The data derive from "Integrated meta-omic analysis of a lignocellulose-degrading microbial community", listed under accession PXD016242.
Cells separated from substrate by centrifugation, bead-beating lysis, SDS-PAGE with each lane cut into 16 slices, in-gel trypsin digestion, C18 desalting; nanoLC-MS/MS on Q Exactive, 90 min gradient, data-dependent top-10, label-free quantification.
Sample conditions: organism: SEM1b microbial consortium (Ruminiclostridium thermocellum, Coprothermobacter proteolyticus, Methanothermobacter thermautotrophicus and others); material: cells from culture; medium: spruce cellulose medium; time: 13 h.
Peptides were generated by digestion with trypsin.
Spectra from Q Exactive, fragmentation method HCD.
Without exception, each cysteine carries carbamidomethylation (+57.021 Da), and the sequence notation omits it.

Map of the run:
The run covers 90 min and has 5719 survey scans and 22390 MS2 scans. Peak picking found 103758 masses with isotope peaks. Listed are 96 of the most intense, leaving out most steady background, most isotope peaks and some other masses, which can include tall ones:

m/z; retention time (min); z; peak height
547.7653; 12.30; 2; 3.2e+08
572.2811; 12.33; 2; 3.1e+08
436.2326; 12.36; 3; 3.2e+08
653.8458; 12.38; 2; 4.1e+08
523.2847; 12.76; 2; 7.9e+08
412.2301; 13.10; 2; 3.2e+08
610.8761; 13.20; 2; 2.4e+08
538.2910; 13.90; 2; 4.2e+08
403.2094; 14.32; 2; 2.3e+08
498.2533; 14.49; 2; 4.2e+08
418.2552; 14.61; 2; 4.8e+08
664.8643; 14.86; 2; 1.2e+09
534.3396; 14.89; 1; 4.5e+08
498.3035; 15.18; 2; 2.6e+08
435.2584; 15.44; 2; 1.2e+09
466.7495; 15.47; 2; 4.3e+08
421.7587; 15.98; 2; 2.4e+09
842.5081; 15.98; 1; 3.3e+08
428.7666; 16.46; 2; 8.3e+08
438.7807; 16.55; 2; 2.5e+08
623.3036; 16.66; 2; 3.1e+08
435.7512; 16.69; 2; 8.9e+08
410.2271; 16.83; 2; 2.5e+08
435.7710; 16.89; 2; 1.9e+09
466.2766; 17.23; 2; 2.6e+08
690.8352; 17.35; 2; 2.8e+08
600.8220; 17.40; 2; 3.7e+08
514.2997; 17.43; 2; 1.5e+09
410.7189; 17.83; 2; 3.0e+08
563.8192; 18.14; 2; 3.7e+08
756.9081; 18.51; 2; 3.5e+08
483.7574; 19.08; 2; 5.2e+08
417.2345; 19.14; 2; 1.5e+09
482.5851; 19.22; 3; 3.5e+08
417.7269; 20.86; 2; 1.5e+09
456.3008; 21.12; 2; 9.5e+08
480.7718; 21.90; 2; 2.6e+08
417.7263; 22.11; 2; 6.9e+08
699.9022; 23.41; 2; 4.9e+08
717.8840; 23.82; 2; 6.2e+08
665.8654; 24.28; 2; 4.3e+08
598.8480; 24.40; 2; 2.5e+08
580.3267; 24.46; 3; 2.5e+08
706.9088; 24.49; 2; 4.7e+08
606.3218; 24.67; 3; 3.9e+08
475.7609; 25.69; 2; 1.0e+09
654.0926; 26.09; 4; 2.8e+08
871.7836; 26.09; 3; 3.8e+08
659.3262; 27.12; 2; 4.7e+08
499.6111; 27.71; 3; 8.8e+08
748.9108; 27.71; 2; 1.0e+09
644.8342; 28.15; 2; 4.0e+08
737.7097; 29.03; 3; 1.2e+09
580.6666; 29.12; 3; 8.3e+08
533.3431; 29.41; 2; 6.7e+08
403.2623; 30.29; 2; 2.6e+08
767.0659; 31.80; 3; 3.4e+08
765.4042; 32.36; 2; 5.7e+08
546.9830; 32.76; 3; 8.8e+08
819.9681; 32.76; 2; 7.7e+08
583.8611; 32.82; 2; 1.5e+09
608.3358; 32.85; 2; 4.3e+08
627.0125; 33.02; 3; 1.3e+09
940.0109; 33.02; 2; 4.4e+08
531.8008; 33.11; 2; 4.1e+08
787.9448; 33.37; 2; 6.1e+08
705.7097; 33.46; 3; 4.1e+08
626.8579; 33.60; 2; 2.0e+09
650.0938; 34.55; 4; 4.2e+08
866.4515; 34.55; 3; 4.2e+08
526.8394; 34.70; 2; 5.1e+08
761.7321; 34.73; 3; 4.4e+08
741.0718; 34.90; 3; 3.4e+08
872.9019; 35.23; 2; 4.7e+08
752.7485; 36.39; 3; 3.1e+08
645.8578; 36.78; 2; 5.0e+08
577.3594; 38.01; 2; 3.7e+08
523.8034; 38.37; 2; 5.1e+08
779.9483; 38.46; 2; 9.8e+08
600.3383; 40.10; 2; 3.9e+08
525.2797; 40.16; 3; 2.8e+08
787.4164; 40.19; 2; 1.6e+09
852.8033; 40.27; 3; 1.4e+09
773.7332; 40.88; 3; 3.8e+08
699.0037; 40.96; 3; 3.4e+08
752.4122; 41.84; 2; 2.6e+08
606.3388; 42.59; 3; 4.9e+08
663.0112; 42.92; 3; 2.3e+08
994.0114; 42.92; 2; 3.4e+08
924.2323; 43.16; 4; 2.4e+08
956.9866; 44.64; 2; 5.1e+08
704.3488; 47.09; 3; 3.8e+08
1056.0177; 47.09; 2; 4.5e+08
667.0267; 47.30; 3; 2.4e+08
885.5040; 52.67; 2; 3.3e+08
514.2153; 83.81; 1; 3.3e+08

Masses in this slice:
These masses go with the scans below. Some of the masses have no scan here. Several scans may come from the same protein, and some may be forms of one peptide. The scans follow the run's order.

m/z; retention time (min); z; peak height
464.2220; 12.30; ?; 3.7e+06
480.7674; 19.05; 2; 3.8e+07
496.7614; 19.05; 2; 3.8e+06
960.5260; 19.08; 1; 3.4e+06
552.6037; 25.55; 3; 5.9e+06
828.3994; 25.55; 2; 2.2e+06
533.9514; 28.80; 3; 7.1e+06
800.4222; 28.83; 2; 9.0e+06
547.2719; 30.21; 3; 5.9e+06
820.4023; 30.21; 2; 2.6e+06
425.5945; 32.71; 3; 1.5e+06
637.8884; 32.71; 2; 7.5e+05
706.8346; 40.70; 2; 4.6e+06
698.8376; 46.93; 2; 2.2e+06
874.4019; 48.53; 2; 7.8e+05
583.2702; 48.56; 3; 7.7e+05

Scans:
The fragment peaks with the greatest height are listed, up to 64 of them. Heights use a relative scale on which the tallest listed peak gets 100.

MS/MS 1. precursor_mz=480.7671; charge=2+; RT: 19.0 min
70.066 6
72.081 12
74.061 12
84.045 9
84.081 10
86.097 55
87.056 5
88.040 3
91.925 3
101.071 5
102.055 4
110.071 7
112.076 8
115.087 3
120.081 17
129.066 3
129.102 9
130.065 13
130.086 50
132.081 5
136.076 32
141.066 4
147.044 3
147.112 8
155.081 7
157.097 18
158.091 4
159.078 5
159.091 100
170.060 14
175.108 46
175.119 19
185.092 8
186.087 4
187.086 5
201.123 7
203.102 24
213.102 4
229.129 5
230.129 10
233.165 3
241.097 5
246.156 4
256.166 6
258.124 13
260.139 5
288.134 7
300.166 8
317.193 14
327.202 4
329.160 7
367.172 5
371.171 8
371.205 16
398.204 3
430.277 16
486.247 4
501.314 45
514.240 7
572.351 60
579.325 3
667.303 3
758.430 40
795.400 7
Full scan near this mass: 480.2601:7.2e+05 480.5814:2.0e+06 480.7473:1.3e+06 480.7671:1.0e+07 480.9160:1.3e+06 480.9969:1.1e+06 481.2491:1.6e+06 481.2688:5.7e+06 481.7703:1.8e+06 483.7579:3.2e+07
Peptide call: TTWAAIAAR 0.99
Assignments: W immonium 159.091 | y_6 572.351 | L/I immonium 86.097 | a_2 175.108 | y_5 501.314 | y_7 758.430 | b_2 203.102 | y_1 175.119 | y_7-17^2 371.205 | y_4 430.277 | y_3 317.193 | internal WA 258.124 | a_1 74.061 | internal WA-28 230.129 | b_3-18 371.171 | b_2-18 185.092 | y_3-17 300.166 | internal WAA 329.160 | internal TW 288.134 | internal AAI 256.166 | internal TW-28 260.139 | y_2-17 229.129 | y_2 246.156 | y_1-17 158.091 | internal AAIA 327.202

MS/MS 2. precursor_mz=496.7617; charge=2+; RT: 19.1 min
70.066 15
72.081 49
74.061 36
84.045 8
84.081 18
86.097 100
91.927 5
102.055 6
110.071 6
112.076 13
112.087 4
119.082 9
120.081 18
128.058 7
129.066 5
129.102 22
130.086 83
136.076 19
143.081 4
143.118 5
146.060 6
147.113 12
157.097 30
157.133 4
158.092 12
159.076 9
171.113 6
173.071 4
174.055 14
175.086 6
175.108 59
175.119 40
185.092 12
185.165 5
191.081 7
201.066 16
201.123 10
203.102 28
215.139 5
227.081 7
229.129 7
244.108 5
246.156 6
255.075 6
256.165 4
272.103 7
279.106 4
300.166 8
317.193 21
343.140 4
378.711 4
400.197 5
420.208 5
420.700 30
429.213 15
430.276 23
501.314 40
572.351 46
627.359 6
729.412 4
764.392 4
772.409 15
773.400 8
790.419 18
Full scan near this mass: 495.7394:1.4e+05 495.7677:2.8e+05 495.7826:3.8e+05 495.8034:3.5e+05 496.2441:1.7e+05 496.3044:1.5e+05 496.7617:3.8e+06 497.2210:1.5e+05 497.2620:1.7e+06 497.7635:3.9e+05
Relative to scan 1, this peptide measures about 31.99 Da heavier. Recurring here: scan 1's b_2, y_1, y_2, y_3, y_4, y_5 and y_6. Moved by the same mass: that scan's y_7 to 790.419.
Peptide call: TTW[+31.9898]AAIAAR 0.90
Assignments: L/I immonium 86.097 | a_2 175.108 | y_6 572.351 | y_1 175.119 | y_5 501.314 | a_1 74.061 | b_2 203.102 | y_4 430.276 | y_3 317.193 | y_7 790.419 | b_2-18 185.092 | y_1-17 158.092 | y_7-17 773.400 | y_3-17 300.166 | y_2-17 229.129 | y_2 246.156 | R-17 immonium 112.087 | internal AA 143.081 | internal AAI 256.165

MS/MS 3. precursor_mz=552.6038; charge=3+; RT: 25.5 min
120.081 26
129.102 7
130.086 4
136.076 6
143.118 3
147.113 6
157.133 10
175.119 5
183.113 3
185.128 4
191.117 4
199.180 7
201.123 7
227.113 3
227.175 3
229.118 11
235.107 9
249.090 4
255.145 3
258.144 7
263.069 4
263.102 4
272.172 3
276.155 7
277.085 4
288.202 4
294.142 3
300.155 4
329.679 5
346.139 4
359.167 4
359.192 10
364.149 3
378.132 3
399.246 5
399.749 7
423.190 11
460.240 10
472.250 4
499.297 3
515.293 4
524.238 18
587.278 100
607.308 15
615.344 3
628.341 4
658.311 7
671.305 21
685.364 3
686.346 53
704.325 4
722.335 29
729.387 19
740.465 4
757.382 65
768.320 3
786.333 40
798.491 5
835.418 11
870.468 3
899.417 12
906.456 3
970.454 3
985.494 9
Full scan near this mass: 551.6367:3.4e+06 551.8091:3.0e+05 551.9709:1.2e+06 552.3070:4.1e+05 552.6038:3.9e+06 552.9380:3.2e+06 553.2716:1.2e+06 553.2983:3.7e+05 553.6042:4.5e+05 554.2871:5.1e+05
Peptide call: SRDLDVALDFTM[+15.9949]EK 0.99
Assignments: b_5 587.278 | b_7 757.382 | b_6 686.346 | y_6 786.333 | y_6-64 722.335 | F immonium 120.081 | y_5 671.305 | a_7 729.387 | y_4 524.238 | y_5-64 607.308 | y_7 899.417 | y_7-64 835.418 | internal DL 229.118 | y_3 423.190 | internal AL-28 157.133 | y_4-64 460.240 | y_3-64 359.192 | internal DF-28 235.107 | b_9 985.494 | y_2-18 258.144 | y_1-18 129.102 | y_2 276.155 | internal DL-28 201.123 | y_1 147.113 | b_4 472.250 | b_3 359.167 | internal DFT-18 346.139 | internal TM[+15.9949] 249.090 | internal AL 185.128 | y_1-17 130.086 | internal ALD 300.155 | internal DF 263.102 | internal M[+15.9949]E 277.085 | b_5^2 294.142 | b_2-17 227.113 | y_8-64 906.456 | internal DFT 364.149 | y_6-18 768.320 | y_8 970.454 | internal TM[+15.9949]E 378.132 | b_8 870.468

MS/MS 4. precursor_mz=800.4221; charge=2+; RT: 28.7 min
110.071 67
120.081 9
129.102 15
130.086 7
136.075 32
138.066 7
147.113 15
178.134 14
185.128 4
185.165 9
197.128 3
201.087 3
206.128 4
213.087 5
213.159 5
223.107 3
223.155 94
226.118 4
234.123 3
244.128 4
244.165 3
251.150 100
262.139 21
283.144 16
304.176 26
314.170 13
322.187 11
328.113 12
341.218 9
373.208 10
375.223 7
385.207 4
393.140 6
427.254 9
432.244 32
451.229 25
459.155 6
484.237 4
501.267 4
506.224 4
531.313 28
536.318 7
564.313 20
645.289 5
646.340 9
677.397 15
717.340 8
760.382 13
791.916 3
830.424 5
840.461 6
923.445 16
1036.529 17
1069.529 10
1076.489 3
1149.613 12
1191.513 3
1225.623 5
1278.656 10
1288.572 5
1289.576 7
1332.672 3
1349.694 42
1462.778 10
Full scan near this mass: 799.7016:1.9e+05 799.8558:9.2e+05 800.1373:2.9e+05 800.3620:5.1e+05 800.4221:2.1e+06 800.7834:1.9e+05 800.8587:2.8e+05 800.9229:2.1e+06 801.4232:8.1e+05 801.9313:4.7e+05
Peptide call: HLAEILYNDVGLDK 0.99
Assignments: b_2 251.150 | a_2 223.155 | H immonium 110.071 | y_12 1349.694 | Y immonium 136.075 | y_4 432.244 | y_5 531.313 | b_3-18 304.176 | b_4 451.229 | y_2 262.139 | b_5 564.313 | y_9 1036.529 | y_8 923.445 | y_1 147.113 | b_6 677.397 | y_1-18 129.102 | y_7 760.382 | internal LAE 314.170 | y_10 1149.613 | b_3 322.187 | y_13 1462.778 | b_9 1069.529 | y_11 1278.656 | y_6 646.340 | internal LAEI 427.254 | a_5 536.318 | y_1-17 130.086 | y_3 375.223 | internal YND 393.140 | b_7 840.461 | b_11 1225.623 | internal LA 185.128 | internal DVGL 385.207 | y_2-18 244.128 | internal LYND 506.224 | internal AE 201.087 | y_12-17 1332.672

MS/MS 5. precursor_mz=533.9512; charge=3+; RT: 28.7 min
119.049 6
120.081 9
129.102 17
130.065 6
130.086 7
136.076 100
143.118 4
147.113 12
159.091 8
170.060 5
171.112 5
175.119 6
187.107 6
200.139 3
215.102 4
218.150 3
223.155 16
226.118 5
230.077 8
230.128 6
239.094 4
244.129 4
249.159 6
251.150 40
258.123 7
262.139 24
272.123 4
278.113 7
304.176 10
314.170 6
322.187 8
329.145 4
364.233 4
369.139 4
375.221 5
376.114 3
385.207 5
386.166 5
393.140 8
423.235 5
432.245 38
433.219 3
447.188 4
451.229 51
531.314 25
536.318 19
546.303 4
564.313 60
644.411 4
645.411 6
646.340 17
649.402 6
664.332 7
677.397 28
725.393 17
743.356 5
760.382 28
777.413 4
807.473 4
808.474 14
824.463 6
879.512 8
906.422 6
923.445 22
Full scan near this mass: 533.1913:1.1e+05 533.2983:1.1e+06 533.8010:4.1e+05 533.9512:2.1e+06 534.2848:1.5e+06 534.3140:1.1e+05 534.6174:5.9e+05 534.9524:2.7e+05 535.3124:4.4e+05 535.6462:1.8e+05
Same neutral mass as scan 4, in a different charge state and at about the same time. The peaks in common include that scan's y_1, y_2, y_3, y_4, y_5, y_6, y_7 and y_8.
Peptide call: HLAEILYNDVGLDK 0.99
Assignments: Y immonium 136.076 | b_5 564.313 | b_4 451.229 | b_2 251.150 | y_4 432.245 | y_7 760.382 | b_6 677.397 | y_5 531.314 | y_2 262.139 | y_8 923.445 | a_5 536.318 | y_1-18 129.102 | y_6 646.340 | a_2 223.155 | y_1 147.113 | b_3-18 304.176 | internal ND 230.077 | b_3 322.187 | internal YND 393.140 | internal YN 278.113 | y_1-17 130.086 | internal DV-28 187.107 | y_8-17 906.422 | internal LAE 314.170 | a_6 649.402 | y_7-17 743.356 | internal DVGL 385.207 | b_4^2 226.118 | internal NDVG 386.166 | internal GL 171.112 | y_3 375.221 | a_4 423.235 | internal DV 215.102 | internal NDV 329.145 | y_2-18 244.129 | internal DVG 272.123 | internal GL-28 143.118 | b_5-18 546.303 | b_4-18 433.219

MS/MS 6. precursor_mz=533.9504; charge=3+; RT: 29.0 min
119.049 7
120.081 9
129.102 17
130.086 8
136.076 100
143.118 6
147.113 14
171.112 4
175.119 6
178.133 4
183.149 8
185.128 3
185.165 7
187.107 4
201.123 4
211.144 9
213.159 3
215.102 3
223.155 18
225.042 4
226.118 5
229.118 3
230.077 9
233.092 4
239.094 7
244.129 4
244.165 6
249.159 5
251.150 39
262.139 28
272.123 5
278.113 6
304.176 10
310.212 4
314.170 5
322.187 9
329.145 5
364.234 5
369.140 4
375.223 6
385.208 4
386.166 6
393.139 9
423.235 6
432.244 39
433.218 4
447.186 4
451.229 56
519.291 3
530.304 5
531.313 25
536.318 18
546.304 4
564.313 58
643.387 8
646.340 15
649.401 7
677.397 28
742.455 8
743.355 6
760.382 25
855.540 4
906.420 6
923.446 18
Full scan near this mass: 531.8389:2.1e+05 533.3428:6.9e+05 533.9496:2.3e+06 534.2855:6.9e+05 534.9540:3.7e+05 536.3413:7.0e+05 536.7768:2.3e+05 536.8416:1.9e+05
Same neutral mass as scan 4, in a different charge state and at about the same time. The peaks in common include that scan's y_1, y_2, y_3, y_4, y_5, y_6, y_7 and y_8.
Peptide call: HLAEILYNDVGLDK 0.99
Assignments: Y immonium 136.076 | b_5 564.313 | b_4 451.229 | b_2 251.150 | y_4 432.244 | b_6 677.397 | y_2 262.139 | y_7 760.382 | y_5 531.313 | y_8 923.446 | a_2 223.155 | a_5 536.318 | y_1-18 129.102 | y_6 646.340 | y_1 147.113 | b_3-18 304.176 | internal ND 230.077 | internal YND 393.139 | b_3 322.187 | y_1-17 130.086 | a_6 649.401 | y_8-17 906.420 | y_3 375.223 | y_7-17 743.355 | internal YN 278.113 | internal NDVG 386.166 | internal GL-28 143.118 | a_4 423.235 | internal NDV 329.145 | internal LAE 314.170 | internal DVG 272.123 | b_4^2 226.118 | y_2-18 244.129 | internal DV-28 187.107 | internal DVGL 385.208 | internal LD-28 201.123 | internal GL 171.112 | b_5-18 546.304 | b_4-18 433.218 | internal DV 215.102 | internal LA 185.128 | internal LD 229.118
Further peaks fit a co-eluting peptide: LPIVLAAVNR (2+), giving y_1 175.119 | b_2 211.144 | y_5 530.304 | y_6 643.387 | y_7 742.455 | y_8 855.540

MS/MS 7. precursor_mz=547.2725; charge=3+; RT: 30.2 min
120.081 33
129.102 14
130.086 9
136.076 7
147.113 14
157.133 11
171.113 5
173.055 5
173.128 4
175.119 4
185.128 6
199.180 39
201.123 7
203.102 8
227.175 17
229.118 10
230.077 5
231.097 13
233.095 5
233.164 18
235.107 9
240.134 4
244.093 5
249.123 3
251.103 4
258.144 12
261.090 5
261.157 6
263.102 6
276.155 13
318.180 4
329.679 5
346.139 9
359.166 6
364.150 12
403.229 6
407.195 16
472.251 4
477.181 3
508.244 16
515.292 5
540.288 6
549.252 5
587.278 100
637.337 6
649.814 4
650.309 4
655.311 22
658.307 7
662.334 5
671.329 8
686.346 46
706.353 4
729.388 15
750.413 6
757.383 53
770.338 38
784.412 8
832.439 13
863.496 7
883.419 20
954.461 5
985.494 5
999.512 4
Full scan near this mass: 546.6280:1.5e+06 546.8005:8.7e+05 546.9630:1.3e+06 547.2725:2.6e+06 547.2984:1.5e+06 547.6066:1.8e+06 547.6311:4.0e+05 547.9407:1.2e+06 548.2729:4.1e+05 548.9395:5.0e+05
Relative to scan 3, this peptide measures about 15.99 Da lighter. Recurring here: that scan's b_3, b_4, b_5, b_6, b_7, b_9, y_1 and y_2. Moved by the same mass: that scan's y_3 to 407.195, y_4 to 508.244, y_5 to 655.311, y_6 to 770.338, y_7 to 883.419.
Peptide call: SRDLDVALDFTMEK 0.99
Assignments: b_5 587.278 | b_7 757.383 | b_6 686.346 | y_6 770.338 | F immonium 120.081 | y_5 655.311 | y_7 883.419 | y_3 407.195 | y_4 508.244 | a_7 729.388 | y_1 147.113 | y_1-18 129.102 | y_2 276.155 | y_2-18 258.144 | internal DFT 364.150 | internal AL-28 157.133 | internal DL 229.118 | internal DFT-18 346.139 | y_1-17 130.086 | internal DF-28 235.107 | internal DL-28 201.123 | internal DF 263.102 | b_3 359.166 | internal AL 185.128 | internal ME 261.090 | b_9 985.494 | y_8 954.461 | internal TM 233.095 | internal VA 171.113 | b_4 472.251 | internal FT 249.123

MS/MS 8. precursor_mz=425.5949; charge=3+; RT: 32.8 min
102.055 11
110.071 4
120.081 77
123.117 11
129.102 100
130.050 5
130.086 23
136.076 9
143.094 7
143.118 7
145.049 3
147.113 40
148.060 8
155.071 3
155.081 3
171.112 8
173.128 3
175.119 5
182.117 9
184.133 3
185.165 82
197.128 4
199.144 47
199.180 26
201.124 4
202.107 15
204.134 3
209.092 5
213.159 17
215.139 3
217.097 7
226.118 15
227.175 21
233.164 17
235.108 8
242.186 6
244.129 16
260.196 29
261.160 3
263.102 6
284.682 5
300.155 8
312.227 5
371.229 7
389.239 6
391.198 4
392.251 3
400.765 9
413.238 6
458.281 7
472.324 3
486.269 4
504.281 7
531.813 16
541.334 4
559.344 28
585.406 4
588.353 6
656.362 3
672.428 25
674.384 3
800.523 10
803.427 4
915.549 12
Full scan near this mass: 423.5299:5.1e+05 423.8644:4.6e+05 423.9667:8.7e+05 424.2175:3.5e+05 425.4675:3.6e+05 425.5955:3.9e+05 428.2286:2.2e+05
Peptide call: VLFDKLGIELK 0.99
Assignments: y_1-18 129.102 | a_2 185.165 | F immonium 120.081 | y_1 147.113 | y_2 260.196 | y_5 559.344 | y_6 672.428 | y_1-17 130.086 | b_2 213.159 | internal LF-28 233.164 | internal DK 244.129 | y_9^2 531.813 | y_8 915.549 | E immonium 102.055 | y_7 800.523 | y_7^2 400.765 | internal LG 171.112 | internal GIE 300.155 | internal FD-28 235.108 | y_8^2 458.281 | internal LG-28 143.118 | internal LFDK 504.281 | y_3-18 371.229 | y_3 389.239 | y_10^2 588.353 | internal LGIE 413.238 | internal FD 263.102 | y_2-18 242.186 | internal FDK 391.198 | y_5-18 541.334 | internal LF 261.160 | y_7-17^2 392.251

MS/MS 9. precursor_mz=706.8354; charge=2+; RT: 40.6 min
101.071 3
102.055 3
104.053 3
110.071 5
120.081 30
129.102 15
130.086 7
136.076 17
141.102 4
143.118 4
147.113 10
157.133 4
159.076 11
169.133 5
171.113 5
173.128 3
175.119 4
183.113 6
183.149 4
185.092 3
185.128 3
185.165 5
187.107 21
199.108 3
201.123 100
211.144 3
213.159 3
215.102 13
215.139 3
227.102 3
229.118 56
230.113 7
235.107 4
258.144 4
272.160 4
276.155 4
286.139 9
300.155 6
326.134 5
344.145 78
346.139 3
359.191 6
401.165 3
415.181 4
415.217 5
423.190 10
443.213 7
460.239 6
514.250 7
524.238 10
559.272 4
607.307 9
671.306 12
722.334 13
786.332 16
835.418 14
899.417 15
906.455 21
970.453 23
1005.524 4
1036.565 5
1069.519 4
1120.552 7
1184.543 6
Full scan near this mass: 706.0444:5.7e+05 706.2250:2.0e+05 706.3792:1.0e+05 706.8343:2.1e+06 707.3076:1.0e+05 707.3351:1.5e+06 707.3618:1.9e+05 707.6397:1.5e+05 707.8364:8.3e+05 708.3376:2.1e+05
Against scan 3, the neutral mass is about 243.13 Da lighter. Recurring here: that scan's y_1, y_2, y_3, y_4, y_5, y_6, y_7 and y_8. Moved by the same mass: scan 3's b_4 to 229.118 (b_2 here), b_5 to 344.145 (b_3 here), b_6 to 443.213 (b_4 here), b_7 to 514.250 (b_5 here).
Peptide call: DLDVALDFTM[+15.9949]EK 0.99
Assignments: a_2 201.123 | b_3 344.145 | b_2 229.118 | F immonium 120.081 | y_8 970.453 | y_8-64 906.455 | internal DV-28 187.107 | y_6 786.332 | y_1-18 129.102 | y_7 899.417 | y_7-64 835.418 | y_6-64 722.334 | internal DV 215.102 | y_5 671.306 | y_4 524.238 | y_1 147.113 | y_3 423.190 | internal DVA 286.139 | y_5-64 607.307 | b_4 443.213 | b_5 514.250 | y_10-64 1120.552 | y_1-17 130.086 | y_3-64 359.191 | internal ALD 300.155 | y_4-64 460.239 | y_10 1184.543 | b_3-18 326.134 | a_4 415.217 | internal VA 171.113 | y_9 1069.519 | y_9-64 1005.524 | internal AL-28 157.133 | internal VA-28 143.118 | y_2-18 258.144 | y_2 276.155 | internal AL 185.128 | E immonium 102.055 | M immonium 104.053

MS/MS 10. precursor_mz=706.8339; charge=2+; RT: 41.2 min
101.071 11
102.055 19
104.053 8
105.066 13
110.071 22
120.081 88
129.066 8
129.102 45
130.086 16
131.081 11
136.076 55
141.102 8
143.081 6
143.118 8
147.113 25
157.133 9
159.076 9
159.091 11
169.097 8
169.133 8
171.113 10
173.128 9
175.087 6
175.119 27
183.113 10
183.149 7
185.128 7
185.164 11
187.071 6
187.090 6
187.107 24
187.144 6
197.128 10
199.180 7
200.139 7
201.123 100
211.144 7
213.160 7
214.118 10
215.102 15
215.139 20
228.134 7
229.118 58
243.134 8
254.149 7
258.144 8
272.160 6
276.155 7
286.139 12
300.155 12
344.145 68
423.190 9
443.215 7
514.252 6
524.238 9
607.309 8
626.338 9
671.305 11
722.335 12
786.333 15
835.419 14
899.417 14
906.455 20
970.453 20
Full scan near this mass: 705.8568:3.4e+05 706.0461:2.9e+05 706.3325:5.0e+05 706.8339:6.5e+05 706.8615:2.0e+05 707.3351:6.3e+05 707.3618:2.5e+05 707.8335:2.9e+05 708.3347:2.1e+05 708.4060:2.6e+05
Same precursor as scan 9. Recurring here: scan 9's y_1, y_2, y_3, y_4, y_5, y_6, y_7 and y_8.
Peptide call: DLDVALDFTM[+15.9949]EK 0.99
Assignments: a_2 201.123 | F immonium 120.081 | b_3 344.145 | b_2 229.118 | y_1-18 129.102 | y_1 147.113 | internal DV-28 187.107 | y_8 970.453 | y_8-64 906.455 | E immonium 102.055 | y_1-17 130.086 | y_6 786.333 | internal DV 215.102 | y_7 899.417 | y_7-64 835.419 | internal ALD 300.155 | internal DVA 286.139 | y_6-64 722.335 | y_5 671.305 | internal VA 171.113 | internal AL-28 157.133 | y_4 524.238 | y_3 423.190 | y_5-64 607.309 | internal VA-28 143.118 | M immonium 104.053 | y_2-18 258.144 | internal AL 185.128 | b_4 443.215 | y_2 276.155 | b_5 514.252

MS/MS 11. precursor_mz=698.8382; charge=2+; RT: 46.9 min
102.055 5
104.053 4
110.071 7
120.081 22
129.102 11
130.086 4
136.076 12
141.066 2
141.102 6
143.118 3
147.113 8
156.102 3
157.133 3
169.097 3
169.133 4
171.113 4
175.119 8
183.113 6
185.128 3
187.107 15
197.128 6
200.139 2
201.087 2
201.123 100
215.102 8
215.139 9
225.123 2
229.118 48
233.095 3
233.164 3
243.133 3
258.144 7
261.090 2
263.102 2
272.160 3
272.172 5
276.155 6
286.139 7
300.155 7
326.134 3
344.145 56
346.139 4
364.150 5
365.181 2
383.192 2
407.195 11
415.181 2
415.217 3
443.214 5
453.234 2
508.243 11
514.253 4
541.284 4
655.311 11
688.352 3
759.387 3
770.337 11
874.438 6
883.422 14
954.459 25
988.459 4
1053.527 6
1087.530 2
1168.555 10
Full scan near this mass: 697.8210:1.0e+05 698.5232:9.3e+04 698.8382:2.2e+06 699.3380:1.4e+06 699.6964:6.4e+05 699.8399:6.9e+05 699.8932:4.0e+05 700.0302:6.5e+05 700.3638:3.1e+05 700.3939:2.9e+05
Compared with scan 10, the neutral mass is about 15.99 Da lighter. Shared peaks include that scan's b_2, b_3, b_4, b_5, y_1 and y_2. Moved by the same mass: that scan's y_3 to 407.195, y_4 to 508.243, y_5 to 655.311, y_6 to 770.337, y_7 to 883.422.
Peptide call: DLDVALDFTMEK 0.99
Assignments: a_2 201.123 | b_3 344.145 | b_2 229.118 | y_8 954.459 | F immonium 120.081 | internal DV-28 187.107 | y_7 883.422 | y_3 407.195 | y_6 770.337 | y_4 508.243 | y_5 655.311 | y_1-18 129.102 | y_10 1168.555 | internal DV 215.102 | y_1 147.113 | internal DVA 286.139 | y_2-18 258.144 | internal ALD 300.155 | y_9 1053.527 | y_2 276.155 | E immonium 102.055 | b_4 443.214 | internal DFT 364.150 | y_1-17 130.086 | b_5 514.253 | internal VA 171.113 | internal DFT-18 346.139 | M immonium 104.053 | internal AL-28 157.133 | b_3-18 326.134 | internal VA-28 143.118 | internal AL 185.128 | internal TM 233.095 | a_4 415.217 | internal ME 261.090 | internal DF 263.102

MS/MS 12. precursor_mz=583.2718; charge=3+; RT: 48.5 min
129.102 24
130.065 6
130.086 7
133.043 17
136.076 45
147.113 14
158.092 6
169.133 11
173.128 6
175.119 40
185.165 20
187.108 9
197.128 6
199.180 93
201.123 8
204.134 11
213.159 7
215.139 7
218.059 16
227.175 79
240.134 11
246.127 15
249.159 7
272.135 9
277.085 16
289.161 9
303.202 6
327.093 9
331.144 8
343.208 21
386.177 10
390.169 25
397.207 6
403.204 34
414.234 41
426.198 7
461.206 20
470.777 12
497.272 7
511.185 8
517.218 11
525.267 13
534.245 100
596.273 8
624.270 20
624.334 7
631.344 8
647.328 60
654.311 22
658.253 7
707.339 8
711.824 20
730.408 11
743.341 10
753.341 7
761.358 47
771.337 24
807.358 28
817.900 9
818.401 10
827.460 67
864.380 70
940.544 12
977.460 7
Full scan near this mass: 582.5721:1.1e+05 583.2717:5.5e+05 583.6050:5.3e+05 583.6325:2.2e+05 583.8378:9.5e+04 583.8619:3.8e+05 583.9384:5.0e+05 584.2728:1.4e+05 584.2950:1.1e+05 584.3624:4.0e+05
Peptide call: M[+15.9949]EIAYFLGCIMNNR 0.99
Assignments: y_4 534.245 | y_7 864.380 | y_5 647.328 | Y immonium 136.076 | y_1 175.119 | y_3 403.204 | y_6 807.358 | b_3 390.169 | b_6 771.337 | b_4 461.206 | b_5 624.270 | C(cam) immonium 133.043 | internal GC 218.059 | b_2 277.085 | y_4-17 517.218 | y_3-17 386.177 | a_6 743.341 | y_2-17 272.135 | y_2 289.161 | b_6-64 707.339 | internal LGC 331.144 | a_5 596.273 | y_8 977.460 | y_1-17 158.092 | b_4-64 397.207
Further peaks fit a co-eluting peptide: LLLPVDNVVGK (2+), giving y_1 147.113 | y_2 204.134 | b_2 227.175 | y_3 303.202 | y_6 631.344 | y_7 730.408 | y_8 827.460 | y_9 940.544

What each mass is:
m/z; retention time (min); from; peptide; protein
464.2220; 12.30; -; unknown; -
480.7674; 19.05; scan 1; TTWAAIAAR; hdrB
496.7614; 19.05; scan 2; TTW[+31.9898]AAIAAR; hdrB
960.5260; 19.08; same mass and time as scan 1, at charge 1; TTWAAIAAR; hdrB
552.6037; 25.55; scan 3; SRDLDVALDFTM[+15.9949]EK; hdrB
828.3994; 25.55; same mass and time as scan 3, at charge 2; SRDLDVALDFTM[+15.9949]EK; hdrB
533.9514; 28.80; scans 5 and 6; HLAEILYNDVGLDK; hdrB
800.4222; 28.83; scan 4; HLAEILYNDVGLDK; hdrB
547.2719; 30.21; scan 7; SRDLDVALDFTMEK; hdrB
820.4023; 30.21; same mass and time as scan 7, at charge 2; SRDLDVALDFTMEK; hdrB
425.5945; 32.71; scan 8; VLFDKLGIELK; hdrB
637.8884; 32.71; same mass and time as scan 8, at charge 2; VLFDKLGIELK; hdrB
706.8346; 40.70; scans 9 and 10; DLDVALDFTM[+15.9949]EK; hdrB
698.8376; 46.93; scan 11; DLDVALDFTMEK; hdrB
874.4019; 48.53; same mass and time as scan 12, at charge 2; M[+15.9949]EIAYFLGCIMNNR; hdrB
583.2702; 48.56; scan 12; M[+15.9949]EIAYFLGCIMNNR; hdrB

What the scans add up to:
- Scans 1, 2, 3, 4, 5, 6, 7, 8, 9, 10, 11 and 12: 6 peptides of H(2):CoB-CoM heterodisulfide,ferredoxin reductase subunit B (hdrB, O27907, Methanothermobacter thermautotrophicus). These scans cover residues 1-14, 24-34, 54-62, 121-134 and 202-215 of its 302 residues.